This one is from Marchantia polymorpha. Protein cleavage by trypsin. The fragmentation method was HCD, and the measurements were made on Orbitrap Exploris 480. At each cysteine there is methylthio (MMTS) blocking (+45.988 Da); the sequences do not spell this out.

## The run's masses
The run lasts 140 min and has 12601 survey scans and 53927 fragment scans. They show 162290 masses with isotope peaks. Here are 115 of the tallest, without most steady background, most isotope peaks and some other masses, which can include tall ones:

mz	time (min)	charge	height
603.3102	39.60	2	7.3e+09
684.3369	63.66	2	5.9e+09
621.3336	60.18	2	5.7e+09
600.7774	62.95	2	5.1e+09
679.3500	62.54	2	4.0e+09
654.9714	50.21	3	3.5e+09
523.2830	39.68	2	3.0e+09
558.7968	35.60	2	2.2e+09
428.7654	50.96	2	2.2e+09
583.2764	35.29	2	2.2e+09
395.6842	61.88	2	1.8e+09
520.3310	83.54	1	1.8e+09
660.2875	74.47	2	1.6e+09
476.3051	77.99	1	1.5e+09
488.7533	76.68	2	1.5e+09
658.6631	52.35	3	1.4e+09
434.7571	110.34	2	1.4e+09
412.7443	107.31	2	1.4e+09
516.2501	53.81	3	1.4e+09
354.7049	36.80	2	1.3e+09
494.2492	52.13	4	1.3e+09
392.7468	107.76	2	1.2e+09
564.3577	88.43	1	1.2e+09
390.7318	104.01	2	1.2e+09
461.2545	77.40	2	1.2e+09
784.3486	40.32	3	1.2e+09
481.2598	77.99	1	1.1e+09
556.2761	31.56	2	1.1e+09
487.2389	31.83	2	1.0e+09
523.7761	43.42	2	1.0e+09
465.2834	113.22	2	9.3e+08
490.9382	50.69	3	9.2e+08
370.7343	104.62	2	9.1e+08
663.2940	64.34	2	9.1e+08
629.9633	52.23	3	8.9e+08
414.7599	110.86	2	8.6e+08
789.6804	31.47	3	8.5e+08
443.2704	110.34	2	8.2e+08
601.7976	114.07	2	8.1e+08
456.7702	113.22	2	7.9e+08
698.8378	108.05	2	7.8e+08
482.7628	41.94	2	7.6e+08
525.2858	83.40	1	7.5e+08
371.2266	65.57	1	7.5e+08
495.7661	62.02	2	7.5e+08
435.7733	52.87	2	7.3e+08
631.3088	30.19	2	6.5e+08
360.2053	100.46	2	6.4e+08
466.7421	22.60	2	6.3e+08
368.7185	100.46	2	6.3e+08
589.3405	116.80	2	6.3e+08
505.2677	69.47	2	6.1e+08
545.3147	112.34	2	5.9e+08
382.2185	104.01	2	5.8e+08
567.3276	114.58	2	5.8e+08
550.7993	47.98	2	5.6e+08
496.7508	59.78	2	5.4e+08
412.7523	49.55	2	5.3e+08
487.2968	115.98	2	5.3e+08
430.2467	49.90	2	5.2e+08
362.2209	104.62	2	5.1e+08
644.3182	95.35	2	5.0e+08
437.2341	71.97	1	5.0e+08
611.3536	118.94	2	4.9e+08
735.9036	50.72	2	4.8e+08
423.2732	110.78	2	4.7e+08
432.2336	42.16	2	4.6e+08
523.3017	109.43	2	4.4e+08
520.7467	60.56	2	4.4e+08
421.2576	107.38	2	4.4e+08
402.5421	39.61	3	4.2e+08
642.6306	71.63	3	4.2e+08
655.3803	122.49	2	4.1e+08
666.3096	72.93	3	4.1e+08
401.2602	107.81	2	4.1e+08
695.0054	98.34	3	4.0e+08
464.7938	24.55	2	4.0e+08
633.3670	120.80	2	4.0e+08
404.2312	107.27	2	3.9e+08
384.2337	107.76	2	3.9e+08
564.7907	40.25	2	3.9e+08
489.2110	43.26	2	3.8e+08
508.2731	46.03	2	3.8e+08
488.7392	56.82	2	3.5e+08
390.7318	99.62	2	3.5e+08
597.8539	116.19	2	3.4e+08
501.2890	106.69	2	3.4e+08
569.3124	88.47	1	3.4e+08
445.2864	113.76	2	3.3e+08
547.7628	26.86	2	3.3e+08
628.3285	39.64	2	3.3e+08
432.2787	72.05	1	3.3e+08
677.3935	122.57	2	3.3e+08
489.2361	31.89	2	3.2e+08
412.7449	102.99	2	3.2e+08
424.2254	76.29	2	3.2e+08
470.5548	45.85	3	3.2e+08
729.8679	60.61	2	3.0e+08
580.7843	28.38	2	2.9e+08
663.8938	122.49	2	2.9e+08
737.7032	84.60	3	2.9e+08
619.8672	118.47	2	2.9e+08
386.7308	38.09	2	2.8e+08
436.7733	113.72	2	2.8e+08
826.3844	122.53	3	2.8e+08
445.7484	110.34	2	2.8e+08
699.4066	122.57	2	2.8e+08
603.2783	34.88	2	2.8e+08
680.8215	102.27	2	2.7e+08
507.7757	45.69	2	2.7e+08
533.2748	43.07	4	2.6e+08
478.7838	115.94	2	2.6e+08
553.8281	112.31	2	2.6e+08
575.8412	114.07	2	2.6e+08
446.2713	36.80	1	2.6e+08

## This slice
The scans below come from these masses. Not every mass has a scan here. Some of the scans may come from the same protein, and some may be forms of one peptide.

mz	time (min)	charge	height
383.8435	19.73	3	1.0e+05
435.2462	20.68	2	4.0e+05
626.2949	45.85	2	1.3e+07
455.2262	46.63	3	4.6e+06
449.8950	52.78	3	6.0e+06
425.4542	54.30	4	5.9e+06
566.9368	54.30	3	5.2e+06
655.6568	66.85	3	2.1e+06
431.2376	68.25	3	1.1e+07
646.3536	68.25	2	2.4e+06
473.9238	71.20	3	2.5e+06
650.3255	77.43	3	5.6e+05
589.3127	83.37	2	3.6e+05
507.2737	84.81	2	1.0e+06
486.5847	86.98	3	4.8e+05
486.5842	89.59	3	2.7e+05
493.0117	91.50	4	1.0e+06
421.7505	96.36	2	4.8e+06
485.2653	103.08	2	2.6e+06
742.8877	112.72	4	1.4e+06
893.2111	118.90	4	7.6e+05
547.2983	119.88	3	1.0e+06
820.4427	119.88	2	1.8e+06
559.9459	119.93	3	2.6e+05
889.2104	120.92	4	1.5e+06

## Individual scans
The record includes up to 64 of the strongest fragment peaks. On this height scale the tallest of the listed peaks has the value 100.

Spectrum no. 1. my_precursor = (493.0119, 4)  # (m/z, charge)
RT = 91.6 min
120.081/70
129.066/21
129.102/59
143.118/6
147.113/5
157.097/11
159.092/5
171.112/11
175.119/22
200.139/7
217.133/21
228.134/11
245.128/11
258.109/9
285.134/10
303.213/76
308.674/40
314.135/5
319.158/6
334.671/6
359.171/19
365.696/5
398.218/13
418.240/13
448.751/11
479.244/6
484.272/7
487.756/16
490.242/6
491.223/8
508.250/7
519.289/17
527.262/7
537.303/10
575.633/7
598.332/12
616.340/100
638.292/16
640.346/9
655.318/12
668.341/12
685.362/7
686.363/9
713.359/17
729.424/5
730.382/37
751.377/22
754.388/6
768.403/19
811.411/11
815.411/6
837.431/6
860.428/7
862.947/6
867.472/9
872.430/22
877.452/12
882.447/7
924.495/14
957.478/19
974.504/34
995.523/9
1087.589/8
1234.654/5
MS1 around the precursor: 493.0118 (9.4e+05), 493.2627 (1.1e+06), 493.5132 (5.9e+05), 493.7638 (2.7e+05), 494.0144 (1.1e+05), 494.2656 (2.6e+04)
Best match: AGVQEIHFLPFNPTDKR
Match confidence: 0.99
Close rivals: n/a
From: Plasma membrane ATPase (AXG93_1731s1010, A0A176VW81)
Peak labels: immonium F (120.08), b2 (129.07), internal GV-CO (129.10), internal GV (157.10), y1 (175.12), a3 (200.14), internal PF-CO (217.13), b3 (228.13), internal PF (245.13), internal QE (258.11), internal HF (285.13), y2 (303.21), y5^2+ (308.67), internal PTD (314.14), internal PFN (359.17), y6^2+ (365.70), internal IHF (398.22), y3 (418.24), y8-NH3^2+ (479.24), y8^2+ (487.76), internal QEIH (508.25), y4 (519.29), internal EIHF (527.26), y5-H2O (598.33), y5 (616.34), b12-H2O^2+ (668.34), y11^2+ (686.36), y6-NH3 (713.36), y6 (730.38), y7-NH3 (860.43), y14-NH3^2+ (862.95), y7 (877.45), b8 (882.45), y8-NH3 (957.48), y8 (974.50), b9 (995.52), y9 (1087.59), y10 (1234.65)

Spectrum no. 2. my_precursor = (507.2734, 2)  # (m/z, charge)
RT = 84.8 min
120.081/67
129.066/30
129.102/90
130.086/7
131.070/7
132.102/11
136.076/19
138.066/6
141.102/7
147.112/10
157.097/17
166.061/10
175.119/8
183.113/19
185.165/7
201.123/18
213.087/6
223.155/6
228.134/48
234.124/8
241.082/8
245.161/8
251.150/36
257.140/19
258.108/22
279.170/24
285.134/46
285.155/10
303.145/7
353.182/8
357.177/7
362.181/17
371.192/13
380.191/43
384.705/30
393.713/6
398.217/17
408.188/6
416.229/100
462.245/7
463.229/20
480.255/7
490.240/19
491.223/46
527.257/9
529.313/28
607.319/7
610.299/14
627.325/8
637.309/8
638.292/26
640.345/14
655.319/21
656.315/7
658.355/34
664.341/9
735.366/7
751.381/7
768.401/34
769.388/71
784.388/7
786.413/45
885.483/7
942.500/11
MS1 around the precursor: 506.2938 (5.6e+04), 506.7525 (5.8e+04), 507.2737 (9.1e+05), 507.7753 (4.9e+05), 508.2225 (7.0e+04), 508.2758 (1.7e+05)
Against scan 1, the neutral mass is about 955.49 Da lighter. The peaks in common include that scan's b2 and b3. Shifted by that mass: that scan's y9 to 132.10 (y1 here), y10 to 279.17 (y2 here).
Best match: AGVQEIHFL
Match confidence: 0.99
Close rivals: n/a
From: Plasma membrane ATPase (AXG93_1731s1010, A0A176VW81)
Peak labels: immonium F (120.08), b2 (129.07), internal GV-CO (129.10), y1 (132.10), internal GV (157.10), internal IH-CO (223.16), b3 (228.13), internal IH (251.15), internal HF-CO (257.14), internal QE (258.11), y2 (279.17), internal HF (285.13), internal GVQ (285.16), internal QEI-H2O (353.18), internal VQE (357.18), internal EIH-H2O (362.18), internal QEI (371.19), internal EIH (380.19), y6-H2O^2+ (384.71), y6^2+ (393.71), y3-H2O (398.22), y3 (416.23), internal EIHF (527.26), y4 (529.31), y5-H2O (640.35), y5 (658.36), y6-H2O (768.40), y6-NH3 (769.39), y6 (786.41), y7 (885.48), y8 (942.50)

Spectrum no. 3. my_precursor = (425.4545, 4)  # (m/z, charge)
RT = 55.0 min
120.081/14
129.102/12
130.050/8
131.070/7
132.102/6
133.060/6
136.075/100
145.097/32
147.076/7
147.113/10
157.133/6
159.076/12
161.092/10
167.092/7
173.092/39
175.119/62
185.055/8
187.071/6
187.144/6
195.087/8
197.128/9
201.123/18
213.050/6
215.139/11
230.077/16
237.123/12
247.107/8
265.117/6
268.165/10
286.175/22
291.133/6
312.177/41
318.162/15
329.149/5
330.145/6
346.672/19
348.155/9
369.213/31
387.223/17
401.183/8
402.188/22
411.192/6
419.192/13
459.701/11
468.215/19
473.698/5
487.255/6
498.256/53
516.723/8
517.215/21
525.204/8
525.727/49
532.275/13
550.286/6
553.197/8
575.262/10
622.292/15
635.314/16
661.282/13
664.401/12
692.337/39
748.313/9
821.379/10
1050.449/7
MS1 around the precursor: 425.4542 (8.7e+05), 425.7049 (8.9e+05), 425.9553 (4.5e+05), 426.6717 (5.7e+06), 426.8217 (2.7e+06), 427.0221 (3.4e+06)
Best match: TALTYVDNEGHWHR
Match confidence: 0.99
Close rivals: n/a
From: Plasma membrane ATPase (AXG93_1731s1010, A0A176VW81)
Peak labels: immonium Y (136.08), a2 (145.10), internal EG-CO (159.08), internal GH-CO (167.09), b2 (173.09), y1 (175.12), internal EG (187.07), internal LT-CO (187.14), internal GH (195.09), internal LT-H2O (197.13), internal LT (215.14), internal DN (230.08), internal TY-CO (237.12), internal TY-H2O (247.11), internal TY (265.12), b3-H2O (268.17), b3 (286.18), y2 (312.18), y4^2+ (318.16), y5^2+ (346.67), b4-H2O (369.21), b4 (387.22), y6-H2O^2+ (402.19), y6^2+ (411.19), y7-NH3^2+ (459.70), y7^2+ (468.22), y3 (498.26), y8-H2O^2+ (516.72), y8-NH3^2+ (517.22), y8^2+ (525.73), b5-H2O (532.28), b5 (550.29), y9^2+ (575.26), y4 (635.31), y5 (692.34), y6 (821.38), y8 (1050.45)

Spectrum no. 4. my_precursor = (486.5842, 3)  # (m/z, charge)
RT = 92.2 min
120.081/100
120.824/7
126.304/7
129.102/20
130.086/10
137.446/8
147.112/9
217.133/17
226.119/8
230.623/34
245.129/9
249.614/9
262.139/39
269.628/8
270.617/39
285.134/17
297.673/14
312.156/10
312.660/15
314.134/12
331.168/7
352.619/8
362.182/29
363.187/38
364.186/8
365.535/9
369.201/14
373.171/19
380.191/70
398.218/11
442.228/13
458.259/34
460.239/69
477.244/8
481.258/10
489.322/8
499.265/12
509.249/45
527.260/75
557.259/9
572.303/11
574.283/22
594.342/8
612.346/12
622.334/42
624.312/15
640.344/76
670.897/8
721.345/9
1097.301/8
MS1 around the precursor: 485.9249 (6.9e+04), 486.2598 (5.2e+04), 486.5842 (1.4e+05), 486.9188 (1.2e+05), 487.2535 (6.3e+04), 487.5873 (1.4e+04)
Best match: EIHFLPFNPTDK
Match confidence: 0.70
Close rivals: ELHFLPFNPTDK [0.30]
From: Plasma membrane ATPase (AXG93_1731s1010, A0A176VW81)
Peak labels (first sequence): immonium F (120.08), y1-H2O (129.10), y1-NH3 (130.09), y1 (147.11), internal PF-CO (217.13), y4^2+ (230.62), internal PF (245.13), y2 (262.14), internal HF (285.13), internal PTD (314.13), b3-H2O (362.18), y3 (363.19), b6^2+ (369.20), b3 (380.19), internal IHF (398.22), y4-H2O (442.23), y4 (460.24), a4 (499.27), b4-H2O (509.25), b4 (527.26), y5-NH3 (557.26), y5 (574.28), a5 (612.35), b5-H2O (622.33), b5 (640.34), y6 (721.35)

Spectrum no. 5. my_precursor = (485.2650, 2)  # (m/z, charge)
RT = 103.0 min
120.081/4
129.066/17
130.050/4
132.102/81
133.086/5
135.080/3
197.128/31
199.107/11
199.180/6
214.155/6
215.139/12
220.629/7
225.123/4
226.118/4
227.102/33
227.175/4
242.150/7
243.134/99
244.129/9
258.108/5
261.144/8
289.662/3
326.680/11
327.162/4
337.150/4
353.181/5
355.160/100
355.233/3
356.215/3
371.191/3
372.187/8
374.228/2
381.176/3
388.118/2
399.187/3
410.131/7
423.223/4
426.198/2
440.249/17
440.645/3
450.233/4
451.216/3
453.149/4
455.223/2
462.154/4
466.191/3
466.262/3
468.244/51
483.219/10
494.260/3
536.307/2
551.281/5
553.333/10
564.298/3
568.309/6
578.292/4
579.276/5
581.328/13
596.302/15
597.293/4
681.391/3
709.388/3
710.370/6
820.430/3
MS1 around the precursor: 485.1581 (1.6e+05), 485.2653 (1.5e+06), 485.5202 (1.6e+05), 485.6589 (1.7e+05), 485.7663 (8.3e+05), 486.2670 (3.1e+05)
Best match: GAPEQILEL
Match confidence: 0.99
Close rivals: n/a
From: Plasma membrane ATPase (AXG93_1731s1010, A0A176VW81)
Peak labels: b2 (129.07), y1 (132.10), internal PE-CO (199.11), internal IL-CO (199.18), internal QI-CO (214.16), b3 (226.12), internal PE (227.10), internal IL (227.18), internal QI (242.15), y2-H2O (243.13), internal EQ (258.11), y2 (261.14), b4-H2O (337.15), internal EQI-H2O (353.18), b4 (355.16), internal QIL (355.23), y3-H2O (356.22), internal EQI (371.19), y3 (374.23), internal APEQ (426.20), a5 (455.22), b5-NH3 (466.19), internal PEQI (468.24), b5 (483.22), a6 (568.31), b6-H2O (578.29), b6-NH3 (579.28), internal PEQIL (581.33), b6 (596.30), a7 (681.39), b7 (709.39), internal PEQILE (710.37)

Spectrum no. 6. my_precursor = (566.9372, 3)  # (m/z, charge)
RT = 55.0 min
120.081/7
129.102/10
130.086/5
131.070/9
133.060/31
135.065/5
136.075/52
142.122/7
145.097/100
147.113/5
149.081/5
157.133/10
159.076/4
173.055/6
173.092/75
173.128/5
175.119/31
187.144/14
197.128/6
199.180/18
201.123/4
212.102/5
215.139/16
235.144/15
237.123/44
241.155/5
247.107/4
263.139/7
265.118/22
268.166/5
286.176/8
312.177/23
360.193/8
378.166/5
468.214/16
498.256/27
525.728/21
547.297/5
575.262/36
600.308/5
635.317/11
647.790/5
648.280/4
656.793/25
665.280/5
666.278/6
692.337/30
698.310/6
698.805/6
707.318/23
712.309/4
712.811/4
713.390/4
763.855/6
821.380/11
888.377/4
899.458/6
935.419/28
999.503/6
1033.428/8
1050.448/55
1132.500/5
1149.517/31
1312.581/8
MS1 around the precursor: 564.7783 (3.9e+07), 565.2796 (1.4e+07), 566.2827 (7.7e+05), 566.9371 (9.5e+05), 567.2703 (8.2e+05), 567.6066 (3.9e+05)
Same neutral mass as scan 3, at another charge and at about the same time. Shared peaks include scan 3's y3, y4, y5, y6, y7^2+, y8, y8^2+ and y9^2+.
Best match: TALTYVDNEGHWHR
Match confidence: 0.99
Close rivals: n/a
From: Plasma membrane ATPase (AXG93_1731s1010, A0A176VW81)
Peak labels: immonium Y (136.08), a2 (145.10), b2 (173.09), y1 (175.12), internal LT-CO (187.14), internal LT-H2O (197.13), internal LT (215.14), internal YV-CO (235.14), internal TY-CO (237.12), internal TY-H2O (247.11), internal YV (263.14), internal TY (265.12), b3-H2O (268.17), b3 (286.18), y2 (312.18), internal YVD (378.17), y7^2+ (468.21), y3 (498.26), y8^2+ (525.73), y9^2+ (575.26), y4 (635.32), y10-H2O^2+ (647.79), y10-NH3^2+ (648.28), y10^2+ (656.79), y5 (692.34), y11-H2O^2+ (698.31), y11-NH3^2+ (698.81), y11^2+ (707.32), y12^2+ (763.86), y6 (821.38), y7 (935.42), y8-NH3 (1033.43), y8 (1050.45), y9-NH3 (1132.50), y9 (1149.52), y10 (1312.58)

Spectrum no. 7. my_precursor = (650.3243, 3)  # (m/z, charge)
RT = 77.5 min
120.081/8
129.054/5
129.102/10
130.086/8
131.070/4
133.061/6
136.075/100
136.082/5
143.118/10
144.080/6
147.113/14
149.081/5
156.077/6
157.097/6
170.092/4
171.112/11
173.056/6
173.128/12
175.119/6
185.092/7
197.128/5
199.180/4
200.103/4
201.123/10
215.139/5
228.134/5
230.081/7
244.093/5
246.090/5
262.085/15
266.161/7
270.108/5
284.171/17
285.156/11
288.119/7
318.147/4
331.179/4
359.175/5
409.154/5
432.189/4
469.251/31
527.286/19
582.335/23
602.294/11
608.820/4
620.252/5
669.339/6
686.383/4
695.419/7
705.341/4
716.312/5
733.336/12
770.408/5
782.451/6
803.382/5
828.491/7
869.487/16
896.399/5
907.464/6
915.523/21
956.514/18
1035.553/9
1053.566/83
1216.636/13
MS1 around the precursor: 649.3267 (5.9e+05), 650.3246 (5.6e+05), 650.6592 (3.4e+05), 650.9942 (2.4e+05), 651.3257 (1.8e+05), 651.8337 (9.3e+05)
Best match: LGM(+15.99)GINMYPSSSLLGQHK
Match confidence: 0.85
Close rivals: LGMGINM(+15.99)YPSSSLLGQHK [0.10]
From: Plasma membrane ATPase (AXG93_1731s1010, A0A176VW81)
Peak labels (first sequence): y1-H2O (129.10), y1-NH3 (130.09), immonium Y (136.08), a2 (143.12), y1 (147.11), internal PS-CO (157.10), b2 (171.11), internal SL-CO (173.13), internal PS (185.09), internal SL (201.12), internal IN (228.13), internal NM (246.09), internal GM(+15.99)G (262.09), y2-H2O (266.16), y2 (284.17), internal GIN (285.16), b3 (318.15), internal INM (359.18), internal NMY (409.15), internal M(+15.99)GIN (432.19), y4 (469.25), y10^2+ (527.29), y5 (582.34), b6 (602.29), y11^2+ (608.82), b7-CH4SO (669.34), y6 (695.42), a7 (705.34), b7-NH3 (716.31), b7 (733.34), y7 (782.45), y8 (869.49), b8 (896.40), y9 (956.51), y10-H2O (1035.55), y10 (1053.57), y11 (1216.64)

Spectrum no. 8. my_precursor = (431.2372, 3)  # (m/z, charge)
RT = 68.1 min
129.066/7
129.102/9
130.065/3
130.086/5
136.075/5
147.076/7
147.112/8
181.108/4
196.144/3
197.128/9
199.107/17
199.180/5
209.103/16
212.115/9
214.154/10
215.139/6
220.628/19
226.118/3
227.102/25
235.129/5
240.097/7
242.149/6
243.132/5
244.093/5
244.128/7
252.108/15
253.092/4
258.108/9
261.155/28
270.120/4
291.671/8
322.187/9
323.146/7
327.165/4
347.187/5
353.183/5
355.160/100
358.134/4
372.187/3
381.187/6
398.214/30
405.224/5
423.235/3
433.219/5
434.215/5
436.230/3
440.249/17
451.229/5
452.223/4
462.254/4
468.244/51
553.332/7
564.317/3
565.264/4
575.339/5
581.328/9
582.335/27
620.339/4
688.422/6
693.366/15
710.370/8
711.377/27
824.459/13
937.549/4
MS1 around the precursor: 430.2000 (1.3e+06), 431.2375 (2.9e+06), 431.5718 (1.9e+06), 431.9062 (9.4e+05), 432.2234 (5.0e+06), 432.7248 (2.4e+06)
Best match: PEQILELAHNK
Match confidence: 0.99
Close rivals: n/a
From: Plasma membrane ATPase (AXG93_1731s1010, A0A176VW81)
Peak labels: y1-H2O (129.10), y1-NH3 (130.09), y1 (147.11), internal AH-CO (181.11), a2 (199.11), internal AH (209.10), internal QI-CO (214.15), internal LE-CO (215.14), b2 (227.10), y4^2+ (235.13), internal EQ-H2O (240.10), internal QI (242.15), internal LE (243.13), y2-NH3 (244.13), internal HN (252.11), internal EQ (258.11), y2 (261.16), y5^2+ (291.67), internal LAH (322.19), internal AHN (323.15), a3 (327.17), y6-H2O^2+ (347.19), b3 (355.16), y3-NH3 (381.19), y3 (398.21), internal LAHN (436.23), a4 (440.25), internal ELAH (451.23), y4-NH3 (452.22), b4 (468.24), a5 (553.33), b5 (581.33), y5 (582.34), y6-H2O (693.37), b6 (710.37), y6 (711.38), y7 (824.46), y8 (937.55)

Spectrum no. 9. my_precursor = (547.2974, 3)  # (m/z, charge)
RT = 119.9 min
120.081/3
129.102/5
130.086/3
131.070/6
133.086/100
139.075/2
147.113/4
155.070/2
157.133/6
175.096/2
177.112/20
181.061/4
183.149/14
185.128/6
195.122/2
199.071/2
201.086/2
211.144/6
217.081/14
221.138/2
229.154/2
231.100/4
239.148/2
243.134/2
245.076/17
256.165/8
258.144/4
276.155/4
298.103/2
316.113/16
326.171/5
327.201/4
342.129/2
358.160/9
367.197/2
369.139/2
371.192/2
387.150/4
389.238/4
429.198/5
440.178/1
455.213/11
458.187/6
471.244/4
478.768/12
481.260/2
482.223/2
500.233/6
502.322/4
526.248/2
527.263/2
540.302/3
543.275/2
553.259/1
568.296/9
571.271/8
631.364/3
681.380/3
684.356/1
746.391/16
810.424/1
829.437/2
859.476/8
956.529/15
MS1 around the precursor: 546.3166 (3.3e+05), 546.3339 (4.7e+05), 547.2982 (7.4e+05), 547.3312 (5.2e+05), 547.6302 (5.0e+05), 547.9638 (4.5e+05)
Best match: DEAIAALPIDELIEK
Match confidence: 0.99
Close rivals: n/a
From: Plasma membrane ATPase (AXG93_1731s1010, A0A176VW81)
Peak labels: y1-H2O (129.10), y1-NH3 (130.09), y1 (147.11), y3^2+ (195.12), a2 (217.08), b2 (245.08), internal AIA (256.17), y2-H2O (258.14), y2 (276.16), b3-H2O (298.10), b3 (316.11), internal PID (326.17), internal AIAA (327.20), internal IDE (358.16), y3 (389.24), b4 (429.20), internal PIDE (455.21), internal IDEL (471.24), y8^2+ (478.77), b5-H2O (482.22), b5 (500.23), y4 (502.32), a6 (543.28), b6-H2O (553.26), internal PIDEL (568.30), b6 (571.27), y5 (631.36), internal PIDELI (681.38), b7 (684.36), y6 (746.39), y7 (859.48), y8 (956.53)

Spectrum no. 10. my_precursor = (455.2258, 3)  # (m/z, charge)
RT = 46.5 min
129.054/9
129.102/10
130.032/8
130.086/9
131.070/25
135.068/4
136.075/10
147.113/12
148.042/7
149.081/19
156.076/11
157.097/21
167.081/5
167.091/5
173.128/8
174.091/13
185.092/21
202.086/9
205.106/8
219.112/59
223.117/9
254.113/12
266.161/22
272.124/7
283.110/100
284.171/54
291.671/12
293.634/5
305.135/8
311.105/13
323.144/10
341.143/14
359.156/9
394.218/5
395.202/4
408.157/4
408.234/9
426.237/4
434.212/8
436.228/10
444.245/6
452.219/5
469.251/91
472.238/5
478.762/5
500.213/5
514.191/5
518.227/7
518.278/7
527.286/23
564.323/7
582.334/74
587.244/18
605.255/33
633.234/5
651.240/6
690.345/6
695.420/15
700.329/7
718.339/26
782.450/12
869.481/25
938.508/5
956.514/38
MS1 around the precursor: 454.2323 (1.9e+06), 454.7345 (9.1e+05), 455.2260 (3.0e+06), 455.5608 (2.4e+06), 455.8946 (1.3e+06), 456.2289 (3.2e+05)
Compared with scan 7, the neutral mass is about 585.30 Da lighter. Shared peaks include that scan's y2, y4, y5, y6, y7, y8, y9 and y10^2+. Shifted by that mass: scan 7's b8 to 311.11 (b2 here).
Best match: M(+15.99)YPSSSLLGQHK
Match confidence: 0.99
Close rivals: n/a
From: Plasma membrane ATPase (AXG93_1731s1010, A0A176VW81)
Peak labels: y1-H2O (129.10), y1-NH3 (130.09), immonium Y (136.08), y1 (147.11), internal PS-CO (157.10), internal PS-H2O (167.08), internal PS (185.09), internal PSS-H2O (254.11), y2-H2O (266.16), internal PSS (272.12), a2 (283.11), y2 (284.17), y5^2+ (291.67), b2 (311.11), internal GQH (323.14), internal PSSS (359.16), y3-H2O (394.22), y3-NH3 (395.20), b3 (408.16), y8-H2O^2+ (426.24), internal LGQH (436.23), y4-NH3 (452.22), y4 (469.25), internal PSSSL (472.24), y9^2+ (478.76), b5-CH4SO (518.23), y10-H2O^2+ (518.28), y10^2+ (527.29), y5 (582.33), b6-CH4SO (605.26), b6-H2O (651.24), y6 (695.42), b7-CH4SO (718.34), y7 (782.45), y8 (869.48), y9-H2O (938.51), y9 (956.51)

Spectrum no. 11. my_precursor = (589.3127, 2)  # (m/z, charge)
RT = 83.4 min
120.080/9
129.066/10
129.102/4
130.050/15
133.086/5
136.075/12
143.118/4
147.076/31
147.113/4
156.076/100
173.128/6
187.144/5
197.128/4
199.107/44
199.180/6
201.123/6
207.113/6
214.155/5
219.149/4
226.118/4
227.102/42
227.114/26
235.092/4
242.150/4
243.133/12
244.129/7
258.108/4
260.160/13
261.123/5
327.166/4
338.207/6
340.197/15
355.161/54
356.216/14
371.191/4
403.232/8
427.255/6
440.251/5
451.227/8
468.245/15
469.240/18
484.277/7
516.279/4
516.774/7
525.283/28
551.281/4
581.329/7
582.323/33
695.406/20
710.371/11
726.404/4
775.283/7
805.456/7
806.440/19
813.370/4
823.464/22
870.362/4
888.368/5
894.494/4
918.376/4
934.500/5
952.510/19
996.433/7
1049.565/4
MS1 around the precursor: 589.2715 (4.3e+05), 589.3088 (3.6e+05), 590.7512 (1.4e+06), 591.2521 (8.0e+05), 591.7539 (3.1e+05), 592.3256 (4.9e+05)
Against scan 5, the neutral mass is about 208.10 Da heavier. Shared peaks include that scan's b2, b3 and b4. Moved by the same mass: scan 5's y1 to 340.20 (y3 here), y2 to 469.24 (y4 here), y3 to 582.32 (y5 here).
Best match: GAPEQILELAH
Match confidence: 0.99
Close rivals: n/a
From: Plasma membrane ATPase (AXG93_1731s1010, A0A176VW81)
Peak labels: b2 (129.07), y1 (156.08), internal PE-CO (199.11), internal QI-CO (214.16), b3 (226.12), internal PE (227.10), y2 (227.11), internal QI (242.15), internal LE (243.13), internal EQ (258.11), a4 (327.17), internal ILE-H2O (338.21), y3 (340.20), b4 (355.16), internal ILE (356.22), internal EQI (371.19), y7-H2O^2+ (403.23), internal LELA (427.26), y4-H2O (451.23), y8-NH3^2+ (468.25), y4 (469.24), internal EQIL (484.28), y9-H2O^2+ (516.28), y9-NH3^2+ (516.77), y9^2+ (525.28), internal PEQIL (581.33), y5 (582.32), y6 (695.41), internal PEQILE (710.37), y7-H2O (805.46), y7-NH3 (806.44), y7 (823.46), y8 (952.51), y9 (1049.57)

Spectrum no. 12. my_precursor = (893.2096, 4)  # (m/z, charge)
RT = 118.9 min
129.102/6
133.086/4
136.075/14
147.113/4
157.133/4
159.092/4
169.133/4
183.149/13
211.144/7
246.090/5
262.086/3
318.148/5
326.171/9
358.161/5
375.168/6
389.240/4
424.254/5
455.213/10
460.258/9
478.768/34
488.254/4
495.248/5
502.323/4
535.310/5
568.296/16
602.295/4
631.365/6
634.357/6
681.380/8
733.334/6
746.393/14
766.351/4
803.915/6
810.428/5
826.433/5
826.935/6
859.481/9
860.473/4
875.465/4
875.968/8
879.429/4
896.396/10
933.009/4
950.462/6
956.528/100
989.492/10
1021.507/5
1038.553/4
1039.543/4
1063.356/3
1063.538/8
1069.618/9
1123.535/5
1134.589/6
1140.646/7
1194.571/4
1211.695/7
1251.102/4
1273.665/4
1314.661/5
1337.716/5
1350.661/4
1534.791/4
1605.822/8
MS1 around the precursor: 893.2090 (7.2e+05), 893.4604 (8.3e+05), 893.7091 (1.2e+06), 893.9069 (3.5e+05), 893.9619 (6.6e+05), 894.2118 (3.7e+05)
Compared with scan 7, this peptide measures about 1620.86 Da heavier. Recurring here: that scan's b3, b6, b7, b8 and y1. Moved by the same mass, divided by the ion's charge: scan 7's y10^2+ to 1337.72 (y25^2+ here).
Best match: LGM(+15.99)GINMYPSSSLLGQHKDEAIAALPIDELIEK
Match confidence: 0.99
Close rivals: n/a
From: Plasma membrane ATPase (AXG93_1731s1010, A0A176VW81)
Peak labels: y1-H2O (129.10), immonium Y (136.08), y1 (147.11), internal LP-CO (183.15), internal LP (211.14), internal NM (246.09), internal GM(+15.99)G (262.09), b3 (318.15), internal PID (326.17), internal IDE (358.16), b4 (375.17), y3 (389.24), b5-CH4SO (424.25), internal PIDE (455.21), a5 (460.26), y8^2+ (478.77), b5 (488.25), y4 (502.32), y9^2+ (535.31), internal PIDEL (568.30), b6 (602.30), y5 (631.37), internal PIDELI (681.38), b7 (733.33), y6 (746.39), y7 (859.48), y16-NH3^2+ (875.97), b8 (896.40), y8 (956.53), y9 (1069.62), b21^2+ (1123.54), y10 (1140.65), y11 (1211.70), b24^2+ (1251.10), y25^2+ (1337.72)

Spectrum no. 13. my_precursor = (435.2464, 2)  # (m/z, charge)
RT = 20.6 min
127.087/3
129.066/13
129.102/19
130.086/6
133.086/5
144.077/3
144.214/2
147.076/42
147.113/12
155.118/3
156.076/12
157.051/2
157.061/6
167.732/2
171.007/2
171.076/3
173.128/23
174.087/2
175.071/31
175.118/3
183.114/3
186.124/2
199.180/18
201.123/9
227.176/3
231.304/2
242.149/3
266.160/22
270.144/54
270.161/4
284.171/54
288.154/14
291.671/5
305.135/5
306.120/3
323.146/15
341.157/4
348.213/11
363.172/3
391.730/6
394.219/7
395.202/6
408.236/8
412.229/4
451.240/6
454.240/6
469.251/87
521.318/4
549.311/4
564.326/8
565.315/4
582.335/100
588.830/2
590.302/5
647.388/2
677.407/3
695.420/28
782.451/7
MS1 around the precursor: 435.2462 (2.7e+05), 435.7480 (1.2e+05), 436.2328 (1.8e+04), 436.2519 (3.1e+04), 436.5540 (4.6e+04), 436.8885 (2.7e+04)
Relative to scan 10, this peptide measures about 494.18 Da lighter. Shared peaks include scan 10's y1, y2, y4, y5, y5^2+, y6 and y7.
Best match: SSLLGQHK
Match confidence: 0.99
Close rivals: n/a
From: Plasma membrane ATPase (AXG93_1731s1010, A0A176VW81)
Peak labels: y1-H2O (129.10), y1-NH3 (130.09), a2 (147.08), y1 (147.11), b2-H2O (157.06), internal SL-CO (173.13), b2 (175.07), internal SL-H2O (183.11), internal LL-CO (199.18), internal SL (201.12), internal LL (227.18), y2-H2O (266.16), b3-H2O (270.14), y2 (284.17), b3 (288.15), y5^2+ (291.67), internal GQH (323.15), y6^2+ (348.21), y7^2+ (391.73), y3-H2O (394.22), y3-NH3 (395.20), y3 (412.23), y4-H2O (451.24), y4 (469.25), y5 (582.34), y6 (695.42), y7 (782.45)

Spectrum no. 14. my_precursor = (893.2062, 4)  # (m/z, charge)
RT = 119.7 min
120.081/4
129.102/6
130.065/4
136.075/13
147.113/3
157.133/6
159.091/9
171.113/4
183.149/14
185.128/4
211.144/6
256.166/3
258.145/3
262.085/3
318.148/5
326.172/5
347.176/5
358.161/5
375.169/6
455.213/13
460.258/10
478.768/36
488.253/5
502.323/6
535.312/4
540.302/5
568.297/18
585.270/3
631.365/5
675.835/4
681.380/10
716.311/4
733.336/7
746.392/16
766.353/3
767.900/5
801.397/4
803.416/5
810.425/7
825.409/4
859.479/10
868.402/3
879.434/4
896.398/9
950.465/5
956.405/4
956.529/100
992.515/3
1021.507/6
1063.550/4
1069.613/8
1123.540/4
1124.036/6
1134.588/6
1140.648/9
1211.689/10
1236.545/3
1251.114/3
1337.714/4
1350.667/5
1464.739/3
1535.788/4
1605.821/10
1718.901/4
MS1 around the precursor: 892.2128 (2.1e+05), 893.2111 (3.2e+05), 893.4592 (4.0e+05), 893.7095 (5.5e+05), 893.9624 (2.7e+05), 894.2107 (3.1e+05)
The same precursor as scan 12. The peaks in common include scan 12's y7, y8, y8^2+, y9, y9^2+, y10, y11 and y25^2+.
Best match: LGM(+15.99)GINMYPSSSLLGQHKDEAIAALPIDELIEK
Match confidence: 0.99
Close rivals: n/a
From: Plasma membrane ATPase (AXG93_1731s1010, A0A176VW81)
Peak labels: y1-H2O (129.10), immonium Y (136.08), y1 (147.11), internal AI-CO (157.13), b2 (171.11), internal LP-CO (183.15), internal AI (185.13), internal LP (211.14), internal AIA (256.17), y2-H2O (258.15), internal GM(+15.99)G (262.09), b3 (318.15), internal PID (326.17), a4 (347.18), internal IDE (358.16), b4 (375.17), internal PIDE (455.21), a5 (460.26), y8^2+ (478.77), b5 (488.25), y4 (502.32), y9^2+ (535.31), internal PIDEL (568.30), b6-NH3 (585.27), y5 (631.37), internal PIDELI (681.38), b7-NH3 (716.31), b7 (733.34), y6 (746.39), y7 (859.48), a8 (868.40), b8 (896.40), y8 (956.53), y9 (1069.61), b21^2+ (1123.54), b21^2+ 13C (1124.04), y10 (1140.65), y11 (1211.69), b12-H2O (1236.55), b24^2+ (1251.11), y25^2+ (1337.71)

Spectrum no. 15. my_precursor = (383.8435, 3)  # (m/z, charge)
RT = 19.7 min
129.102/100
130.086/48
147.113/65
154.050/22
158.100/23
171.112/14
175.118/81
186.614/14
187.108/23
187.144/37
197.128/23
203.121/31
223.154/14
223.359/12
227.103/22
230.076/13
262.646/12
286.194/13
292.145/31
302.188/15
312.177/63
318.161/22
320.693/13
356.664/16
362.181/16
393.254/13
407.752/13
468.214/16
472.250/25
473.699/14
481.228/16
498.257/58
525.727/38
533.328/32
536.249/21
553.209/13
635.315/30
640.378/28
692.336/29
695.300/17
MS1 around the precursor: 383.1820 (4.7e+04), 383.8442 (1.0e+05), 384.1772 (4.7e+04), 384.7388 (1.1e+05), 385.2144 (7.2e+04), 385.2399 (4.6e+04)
Relative to scan 3, this peptide measures about 549.28 Da lighter. Recurring here: that scan's y1, y2, y3, y4, y4^2+, y5, y7^2+ and y8^2+.
Best match: VDNEGHWHR
Match confidence: 0.99
Close rivals: n/a
From: Plasma membrane ATPase (AXG93_1731s1010, A0A176VW81)
Peak labels: y1 (175.12), a2 (187.11), y2 (312.18), y4^2+ (318.16), y7^2+ (468.21), y3-NH3 (481.23), y3 (498.26), y8^2+ (525.73), y4 (635.32), y5 (692.34)

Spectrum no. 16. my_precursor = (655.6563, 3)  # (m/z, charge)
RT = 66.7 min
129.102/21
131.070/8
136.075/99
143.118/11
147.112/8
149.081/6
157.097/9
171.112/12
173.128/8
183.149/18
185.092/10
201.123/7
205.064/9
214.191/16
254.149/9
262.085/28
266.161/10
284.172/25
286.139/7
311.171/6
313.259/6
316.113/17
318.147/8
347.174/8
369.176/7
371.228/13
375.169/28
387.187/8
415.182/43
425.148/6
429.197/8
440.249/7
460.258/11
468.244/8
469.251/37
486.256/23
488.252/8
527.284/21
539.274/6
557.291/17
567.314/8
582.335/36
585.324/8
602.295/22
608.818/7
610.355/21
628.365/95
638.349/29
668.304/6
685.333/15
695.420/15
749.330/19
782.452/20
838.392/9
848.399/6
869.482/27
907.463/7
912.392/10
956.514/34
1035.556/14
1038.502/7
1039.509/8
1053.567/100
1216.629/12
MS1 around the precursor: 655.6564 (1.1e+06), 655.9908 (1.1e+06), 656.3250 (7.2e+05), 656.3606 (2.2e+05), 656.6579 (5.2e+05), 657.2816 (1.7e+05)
Relative to scan 7, this peptide measures about 16.00 Da heavier. Recurring here: that scan's y6, y7, y8, y9, y10, y10^2+, y11 and y11^2+. Shifted by that mass: scan 7's b7 to 749.33, b8 to 912.39.
Best match: LGM(+15.99)GINM(+15.99)YPSSSLLGQHK
Match confidence: 0.99
Close rivals: n/a
From: Plasma membrane ATPase (AXG93_1731s1010, A0A176VW81)
Peak labels: y1-H2O (129.10), immonium Y (136.08), a2 (143.12), y1 (147.11), internal PS-CO (157.10), b2 (171.11), internal SL-CO (173.13), internal PS (185.09), internal SL (201.12), internal GM(+15.99) (205.06), b3-CH4SO (254.15), internal NM(+15.99) (262.09), y2-H2O (266.16), y2 (284.17), b4-CH4SO (311.17), b3 (318.15), a4 (347.17), internal SLLG (371.23), b4 (375.17), internal NM(+15.99)Y (425.15), a5 (460.26), y4 (469.25), b5 (488.25), y10^2+ (527.28), y5 (582.34), internal PSSSLL (585.32), b6 (602.30), y11^2+ (608.82), b7-CH4SO (685.33), y6 (695.42), b7 (749.33), y7 (782.45), b8-CH4SO (848.40), y8 (869.48), b8 (912.39), y9 (956.51), y10-H2O (1035.56), y10 (1053.57), y11 (1216.63)

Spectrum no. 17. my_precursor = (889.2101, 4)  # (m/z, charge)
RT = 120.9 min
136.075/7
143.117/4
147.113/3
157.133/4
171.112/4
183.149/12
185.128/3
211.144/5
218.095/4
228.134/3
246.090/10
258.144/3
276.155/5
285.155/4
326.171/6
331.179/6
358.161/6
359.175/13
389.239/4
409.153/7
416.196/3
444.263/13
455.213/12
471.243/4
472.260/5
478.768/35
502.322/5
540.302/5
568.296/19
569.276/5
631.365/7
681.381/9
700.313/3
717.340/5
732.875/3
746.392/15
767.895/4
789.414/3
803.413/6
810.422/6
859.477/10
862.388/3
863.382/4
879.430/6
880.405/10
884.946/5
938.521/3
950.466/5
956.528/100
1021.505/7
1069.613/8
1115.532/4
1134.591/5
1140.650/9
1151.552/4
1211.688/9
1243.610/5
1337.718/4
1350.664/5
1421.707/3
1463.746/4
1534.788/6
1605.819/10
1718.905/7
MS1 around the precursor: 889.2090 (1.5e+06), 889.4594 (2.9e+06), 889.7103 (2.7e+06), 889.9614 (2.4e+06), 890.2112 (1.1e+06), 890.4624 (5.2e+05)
Against scan 14, this peptide measures about 15.98 Da lighter. Shared peaks include scan 14's y6, y7, y8, y8^2+, y9, y10, y11 and y25^2+. Moved by the same mass, divided by the ion's charge: scan 14's b5 to 472.26, b7 to 717.34, b8 to 880.41, b21^2+ to 1115.53.
Best match: LGMGINMYPSSSLLGQHKDEAIAALPIDELIEK
Match confidence: 0.99
Close rivals: n/a
From: Plasma membrane ATPase (AXG93_1731s1010, A0A176VW81)
Peak labels: immonium Y (136.08), a2 (143.12), y1 (147.11), internal AI-CO (157.13), b2 (171.11), internal LP-CO (183.15), internal AI (185.13), internal LP (211.14), internal NM-CO (218.10), internal IN (228.13), internal NM (246.09), y2-H2O (258.14), y2 (276.16), internal GIN (285.16), internal PID (326.17), a4 (331.18), internal IDE (358.16), b4 (359.18), y3 (389.24), internal NMY (409.15), internal MGIN (416.20), a5 (444.26), internal PIDE (455.21), internal IDEL (471.24), b5 (472.26), y8^2+ (478.77), y4 (502.32), b6-H2O (568.30), b6-NH3 (569.28), y5 (631.37), internal PIDELI (681.38), b7-NH3 (700.31), b7 (717.34), y6 (746.39), y7 (859.48), b8-H2O (862.39), b8-NH3 (863.38), b8 (880.41), precursor-NH3^4+ (884.95), y8-H2O (938.52), y8 (956.53), y9 (1069.61), b21^2+ (1115.53), y10 (1140.65), y11 (1211.69), y25^2+ (1337.72)

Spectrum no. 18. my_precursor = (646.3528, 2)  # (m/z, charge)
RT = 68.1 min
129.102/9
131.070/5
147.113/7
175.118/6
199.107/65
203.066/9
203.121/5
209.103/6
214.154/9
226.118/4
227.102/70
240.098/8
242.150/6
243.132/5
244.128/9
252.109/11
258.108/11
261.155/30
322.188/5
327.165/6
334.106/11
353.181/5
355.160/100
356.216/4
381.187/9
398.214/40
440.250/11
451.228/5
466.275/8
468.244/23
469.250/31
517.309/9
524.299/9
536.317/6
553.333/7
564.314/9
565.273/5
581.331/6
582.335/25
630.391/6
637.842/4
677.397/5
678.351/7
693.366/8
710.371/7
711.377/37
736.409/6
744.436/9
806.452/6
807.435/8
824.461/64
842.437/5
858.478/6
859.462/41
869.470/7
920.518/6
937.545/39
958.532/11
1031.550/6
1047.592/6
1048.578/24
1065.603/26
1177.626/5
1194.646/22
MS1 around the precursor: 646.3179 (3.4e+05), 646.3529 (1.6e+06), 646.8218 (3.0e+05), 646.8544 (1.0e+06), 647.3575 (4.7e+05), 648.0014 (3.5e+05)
The same neutral mass as scan 8, in a different charge state and at about the same time. The peaks in common include scan 8's b6, y1, y2, y3, y5, y6, y7 and y8.
Best match: PEQILELAHNK
Match confidence: 0.99
Close rivals: n/a
From: Plasma membrane ATPase (AXG93_1731s1010, A0A176VW81)
Peak labels: y1-H2O (129.10), y1 (147.11), a2 (199.11), internal AH (209.10), internal QI-CO (214.15), b2 (227.10), internal EQ-H2O (240.10), internal QI (242.15), internal LE (243.13), y2-NH3 (244.13), internal HN (252.11), internal EQ (258.11), y2 (261.16), internal LAH (322.19), a3 (327.17), b3 (355.16), internal ILE (356.22), y3-NH3 (381.19), y3 (398.21), a4 (440.25), internal ELAH (451.23), b4 (468.24), y4 (469.25), y9-H2O^2+ (524.30), a5 (553.33), b5 (581.33), y5 (582.34), precursor-NH3^2+ (637.84), y6-H2O (693.37), b6 (710.37), y6 (711.38), y7-H2O (806.45), y7-NH3 (807.44), y7 (824.46), y8-NH3 (920.52), y8 (937.55), b9 (1031.55), y9-H2O (1047.59), y9-NH3 (1048.58), y9 (1065.60), y10-NH3 (1177.63), y10 (1194.65)

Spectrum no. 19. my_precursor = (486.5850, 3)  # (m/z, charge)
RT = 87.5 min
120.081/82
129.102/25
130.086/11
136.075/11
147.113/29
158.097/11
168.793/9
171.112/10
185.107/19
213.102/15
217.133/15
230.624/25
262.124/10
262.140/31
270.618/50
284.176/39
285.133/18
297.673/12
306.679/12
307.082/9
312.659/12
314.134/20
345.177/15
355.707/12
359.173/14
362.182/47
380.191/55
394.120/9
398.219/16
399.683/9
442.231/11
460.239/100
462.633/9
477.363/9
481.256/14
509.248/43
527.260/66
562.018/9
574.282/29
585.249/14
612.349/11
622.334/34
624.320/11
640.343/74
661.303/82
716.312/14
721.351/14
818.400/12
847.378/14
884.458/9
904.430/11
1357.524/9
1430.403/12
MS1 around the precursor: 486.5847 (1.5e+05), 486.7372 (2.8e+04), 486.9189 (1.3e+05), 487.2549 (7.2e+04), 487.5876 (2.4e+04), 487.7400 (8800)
Best match: EIHFLPFNPTDK
Match confidence: 0.70
Close rivals: ELHFLPFNPTDK [0.30]
From: Plasma membrane ATPase (AXG93_1731s1010, A0A176VW81)
Peak labels (first sequence): immonium F (120.08), y1-H2O (129.10), y1-NH3 (130.09), y1 (147.11), y4^2+ (230.62), y2 (262.14), internal HF (285.13), internal PTD (314.13), y3-H2O (345.18), internal PFN (359.17), b3-H2O (362.18), b3 (380.19), internal IHF (398.22), y4-H2O (442.23), y4 (460.24), b4-H2O (509.25), b4 (527.26), y5 (574.28), a5 (612.35), b5-H2O (622.33), b5 (640.34), y6 (721.35), y7 (818.40), b7 (884.46)

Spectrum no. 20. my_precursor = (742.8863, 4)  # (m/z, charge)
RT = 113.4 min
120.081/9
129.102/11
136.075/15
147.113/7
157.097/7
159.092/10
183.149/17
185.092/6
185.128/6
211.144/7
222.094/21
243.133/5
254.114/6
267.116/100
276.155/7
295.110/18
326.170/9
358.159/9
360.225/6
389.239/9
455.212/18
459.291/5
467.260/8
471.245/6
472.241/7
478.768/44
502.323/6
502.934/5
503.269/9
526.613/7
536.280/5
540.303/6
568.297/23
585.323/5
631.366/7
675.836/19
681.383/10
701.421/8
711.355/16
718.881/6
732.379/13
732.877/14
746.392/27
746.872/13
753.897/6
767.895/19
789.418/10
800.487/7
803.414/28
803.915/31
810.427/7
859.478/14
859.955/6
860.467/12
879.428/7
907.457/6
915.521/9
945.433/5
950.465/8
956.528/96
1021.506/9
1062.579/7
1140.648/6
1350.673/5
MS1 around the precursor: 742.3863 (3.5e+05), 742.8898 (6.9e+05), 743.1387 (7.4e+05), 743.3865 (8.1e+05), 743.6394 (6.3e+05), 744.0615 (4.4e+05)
Against scan 17, the neutral mass is about 585.30 Da lighter. Shared peaks include that scan's y3, y4, y5, y6, y7, y8, y8^2+ and y10. Shifted by that mass: that scan's b8 to 295.11 (b2 here).
Best match: MYPSSSLLGQHKDEAIAALPIDELIEK
Match confidence: 0.90
Close rivals: n/a
From: Plasma membrane ATPase (AXG93_1731s1010, A0A176VW81)
Peak labels: y1-H2O (129.10), immonium Y (136.08), y1 (147.11), internal PS-CO (157.10), internal LP-CO (183.15), internal PS (185.09), internal AI (185.13), internal LP (211.14), internal EL (243.13), a2 (267.12), y2 (276.16), b2 (295.11), internal PID (326.17), internal IDE (358.16), y3 (389.24), internal PIDE (455.21), internal IDEL (471.25), internal PSSSL (472.24), y8^2+ (478.77), y4 (502.32), internal PIDEL (568.30), internal PSSSLL (585.32), y5 (631.37), internal PIDELI (681.38), y6 (746.39), y7 (859.48), b8 (879.43), b18^2+ (950.47), y8 (956.53), y10 (1140.65)

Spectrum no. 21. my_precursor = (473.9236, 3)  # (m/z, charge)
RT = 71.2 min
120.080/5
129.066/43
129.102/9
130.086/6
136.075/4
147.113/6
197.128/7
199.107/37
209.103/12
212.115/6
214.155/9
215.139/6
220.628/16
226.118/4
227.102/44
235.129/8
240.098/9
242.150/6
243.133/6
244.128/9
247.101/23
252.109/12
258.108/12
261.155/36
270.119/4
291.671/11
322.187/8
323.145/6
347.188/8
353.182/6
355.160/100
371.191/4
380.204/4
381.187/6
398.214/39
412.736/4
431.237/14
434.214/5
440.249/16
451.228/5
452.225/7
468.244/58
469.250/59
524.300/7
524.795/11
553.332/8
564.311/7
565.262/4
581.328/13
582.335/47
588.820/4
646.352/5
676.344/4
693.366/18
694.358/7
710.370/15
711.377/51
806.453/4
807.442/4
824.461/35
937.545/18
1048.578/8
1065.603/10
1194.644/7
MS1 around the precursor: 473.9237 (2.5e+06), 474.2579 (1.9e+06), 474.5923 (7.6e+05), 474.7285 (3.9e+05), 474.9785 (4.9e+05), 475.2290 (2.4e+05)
Against scan 18, this peptide measures about 128.06 Da heavier. Recurring here: that scan's y3, y4, y5, y6, y7, y8, y9 and y10. Moved by the same mass: that scan's b2 to 355.16 (b4 here).
Best match: GAPEQILELAHNK
Match confidence: 0.99
Close rivals: n/a
From: Plasma membrane ATPase (AXG93_1731s1010, A0A176VW81)
Peak labels: b2 (129.07), y1-H2O (129.10), y1-NH3 (130.09), y1 (147.11), internal PE-CO (199.11), internal AH (209.10), internal QI-CO (214.16), internal LE-CO (215.14), b3 (226.12), internal PE (227.10), y4^2+ (235.13), internal EQ-H2O (240.10), internal QI (242.15), internal LE (243.13), y2-NH3 (244.13), internal HN (252.11), internal EQ (258.11), y2 (261.16), y5^2+ (291.67), internal LAH (322.19), internal AHN (323.15), y6-H2O^2+ (347.19), internal EQI-H2O (353.18), b4 (355.16), internal EQI (371.19), y3-H2O (380.20), y3-NH3 (381.19), y3 (398.21), y7^2+ (412.74), y11^3+ (431.24), internal ELAH (451.23), y4-NH3 (452.23), precursor-NH3^3+ (468.24), y4 (469.25), y9-H2O^2+ (524.30), y9-NH3^2+ (524.80), internal PEQIL (581.33), y5 (582.34), y10-H2O^2+ (588.82), y11^2+ (646.35), y6-H2O (693.37), internal PEQILE (710.37), y6 (711.38), y7-H2O (806.45), y7-NH3 (807.44), y7 (824.46), y8 (937.55), y9-NH3 (1048.58), y9 (1065.60), y10 (1194.64)

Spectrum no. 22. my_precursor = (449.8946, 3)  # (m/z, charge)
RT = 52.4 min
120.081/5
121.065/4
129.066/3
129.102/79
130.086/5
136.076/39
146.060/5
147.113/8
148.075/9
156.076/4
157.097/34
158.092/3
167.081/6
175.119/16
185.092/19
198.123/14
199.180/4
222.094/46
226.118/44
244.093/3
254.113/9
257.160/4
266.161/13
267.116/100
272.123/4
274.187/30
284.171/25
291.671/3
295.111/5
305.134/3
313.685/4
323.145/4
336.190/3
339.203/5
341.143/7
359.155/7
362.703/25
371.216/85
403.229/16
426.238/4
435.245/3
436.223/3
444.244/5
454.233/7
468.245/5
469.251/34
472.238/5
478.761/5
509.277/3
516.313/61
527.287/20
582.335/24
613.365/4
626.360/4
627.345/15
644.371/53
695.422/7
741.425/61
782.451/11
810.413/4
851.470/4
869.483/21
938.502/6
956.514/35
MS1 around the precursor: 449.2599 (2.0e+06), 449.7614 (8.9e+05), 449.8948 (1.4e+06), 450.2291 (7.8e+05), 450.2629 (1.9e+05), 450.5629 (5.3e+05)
Against scan 10, this peptide measures about 15.99 Da lighter. Shared peaks include scan 10's y5, y5^2+, y6, y7, y8, y9, y9^2+ and y10^2+. Shifted by that mass: scan 10's b2 to 295.11.
Best match: MYPSSSLLGQHK
Match confidence: 0.99
Close rivals: n/a
From: Plasma membrane ATPase (AXG93_1731s1010, A0A176VW81)
Peak labels: y1-H2O (129.10), y1-NH3 (130.09), immonium Y (136.08), y1 (147.11), internal PSS-H2O (254.11), y2-H2O (266.16), a2 (267.12), internal PSS (272.12), y2 (284.17), y5^2+ (291.67), b2 (295.11), internal GQH (323.15), internal PSSS (359.16), y8-H2O^2+ (426.24), y8^2+ (435.25), y4 (469.25), internal PSSSL (472.24), y9^2+ (478.76), y10^2+ (527.29), y5 (582.34), y6 (695.42), y7 (782.45), y8-H2O (851.47), y8 (869.48), y9-H2O (938.50), y9 (956.51)

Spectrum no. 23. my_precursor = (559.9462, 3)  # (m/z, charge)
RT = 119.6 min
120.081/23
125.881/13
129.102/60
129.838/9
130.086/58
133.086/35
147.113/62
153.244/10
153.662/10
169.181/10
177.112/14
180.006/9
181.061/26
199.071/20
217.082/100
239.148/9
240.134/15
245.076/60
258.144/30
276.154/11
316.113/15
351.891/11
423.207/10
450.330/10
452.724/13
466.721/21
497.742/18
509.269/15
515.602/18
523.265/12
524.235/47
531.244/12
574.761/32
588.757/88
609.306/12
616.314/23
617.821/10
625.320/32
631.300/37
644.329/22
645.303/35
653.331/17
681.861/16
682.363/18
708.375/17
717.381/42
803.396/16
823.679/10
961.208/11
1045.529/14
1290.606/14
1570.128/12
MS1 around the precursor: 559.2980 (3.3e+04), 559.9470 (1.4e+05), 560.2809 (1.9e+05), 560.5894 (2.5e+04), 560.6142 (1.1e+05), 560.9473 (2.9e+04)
Best match: DEAIAALPIDELIEK plus a calcium ion in place of two protons (+37.947 Da), site not determined
Match confidence: 0.40
Close rivals: anything else [0.60]
From: Plasma membrane ATPase (AXG93_1731s1010, A0A176VW81), if the peptide is right
Peak labels: y1-H2O (129.10), y1-NH3 (130.09), y1 (147.11), a2 (217.08), b2 (245.08), y2-H2O (258.14), y2 (276.15), b3 (316.11), y8^2+ (497.74), y11-H2O^2+ (616.31), y11^2+ (625.32), y12^2+ (681.86), y12^2+ 13C (682.36), y13-H2O^2+ (708.38), y13^2+ (717.38)

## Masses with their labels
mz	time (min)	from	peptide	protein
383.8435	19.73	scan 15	VDNEGHWHR	Plasma membrane ATPase (A0A176VW81)
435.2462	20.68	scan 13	SSLLGQHK	Plasma membrane ATPase (A0A176VW81)
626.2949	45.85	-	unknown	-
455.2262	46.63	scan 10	M(+15.99)YPSSSLLGQHK	Plasma membrane ATPase (A0A176VW81)
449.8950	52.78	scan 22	MYPSSSLLGQHK	Plasma membrane ATPase (A0A176VW81)
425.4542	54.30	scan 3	TALTYVDNEGHWHR	Plasma membrane ATPase (A0A176VW81)
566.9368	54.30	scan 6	TALTYVDNEGHWHR	Plasma membrane ATPase (A0A176VW81)
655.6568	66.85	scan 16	LGM(+15.99)GINM(+15.99)YPSSSLLGQHK	Plasma membrane ATPase (A0A176VW81)
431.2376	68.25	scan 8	PEQILELAHNK	Plasma membrane ATPase (A0A176VW81)
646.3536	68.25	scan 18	PEQILELAHNK	Plasma membrane ATPase (A0A176VW81)
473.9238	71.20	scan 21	GAPEQILELAHNK	Plasma membrane ATPase (A0A176VW81)
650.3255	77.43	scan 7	LGM(+15.99)GINMYPSSSLLGQHK (site uncertain)	Plasma membrane ATPase (A0A176VW81)
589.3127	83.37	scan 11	GAPEQILELAH	Plasma membrane ATPase (A0A176VW81)
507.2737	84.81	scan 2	AGVQEIHFL	Plasma membrane ATPase (A0A176VW81)
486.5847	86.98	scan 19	EIHFLPFNPTDK (I or L uncertain)	Plasma membrane ATPase (A0A176VW81)
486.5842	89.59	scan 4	EIHFLPFNPTDK (I or L uncertain)	Plasma membrane ATPase (A0A176VW81)
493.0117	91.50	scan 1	AGVQEIHFLPFNPTDKR	Plasma membrane ATPase (A0A176VW81)
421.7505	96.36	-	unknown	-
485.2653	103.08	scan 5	GAPEQILEL	Plasma membrane ATPase (A0A176VW81)
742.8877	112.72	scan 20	MYPSSSLLGQHKDEAIAALPIDELIEK	Plasma membrane ATPase (A0A176VW81)
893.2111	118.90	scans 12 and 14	LGM(+15.99)GINMYPSSSLLGQHKDEAIAALPIDELIEK	Plasma membrane ATPase (A0A176VW81)
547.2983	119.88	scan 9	DEAIAALPIDELIEK	Plasma membrane ATPase (A0A176VW81)
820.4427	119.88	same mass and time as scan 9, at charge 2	DEAIAALPIDELIEK	Plasma membrane ATPase (A0A176VW81)
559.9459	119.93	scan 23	DEAIAALPIDELIEK and a calcium ion in place of two protons (+37.947 Da), position not fixed by the fragments (only a guess)	Plasma membrane ATPase (A0A176VW81), if the peptide is right
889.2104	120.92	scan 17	LGMGINMYPSSSLLGQHKDEAIAALPIDELIEK	Plasma membrane ATPase (A0A176VW81)

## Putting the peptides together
- Scans 1, 2, 3, 4, 5, 6, 7, 8, 9, 10, 11, 12, 13, 14, 15, 16, 17, 18, 19, 20, 21 and 22: 15 peptides of Plasma membrane ATPase (AXG93_1731s1010, A0A176VW81). These scans cover residues 560-590, 594-606 and 695-727 of its 1118 residues. Scan 23 may belong here too.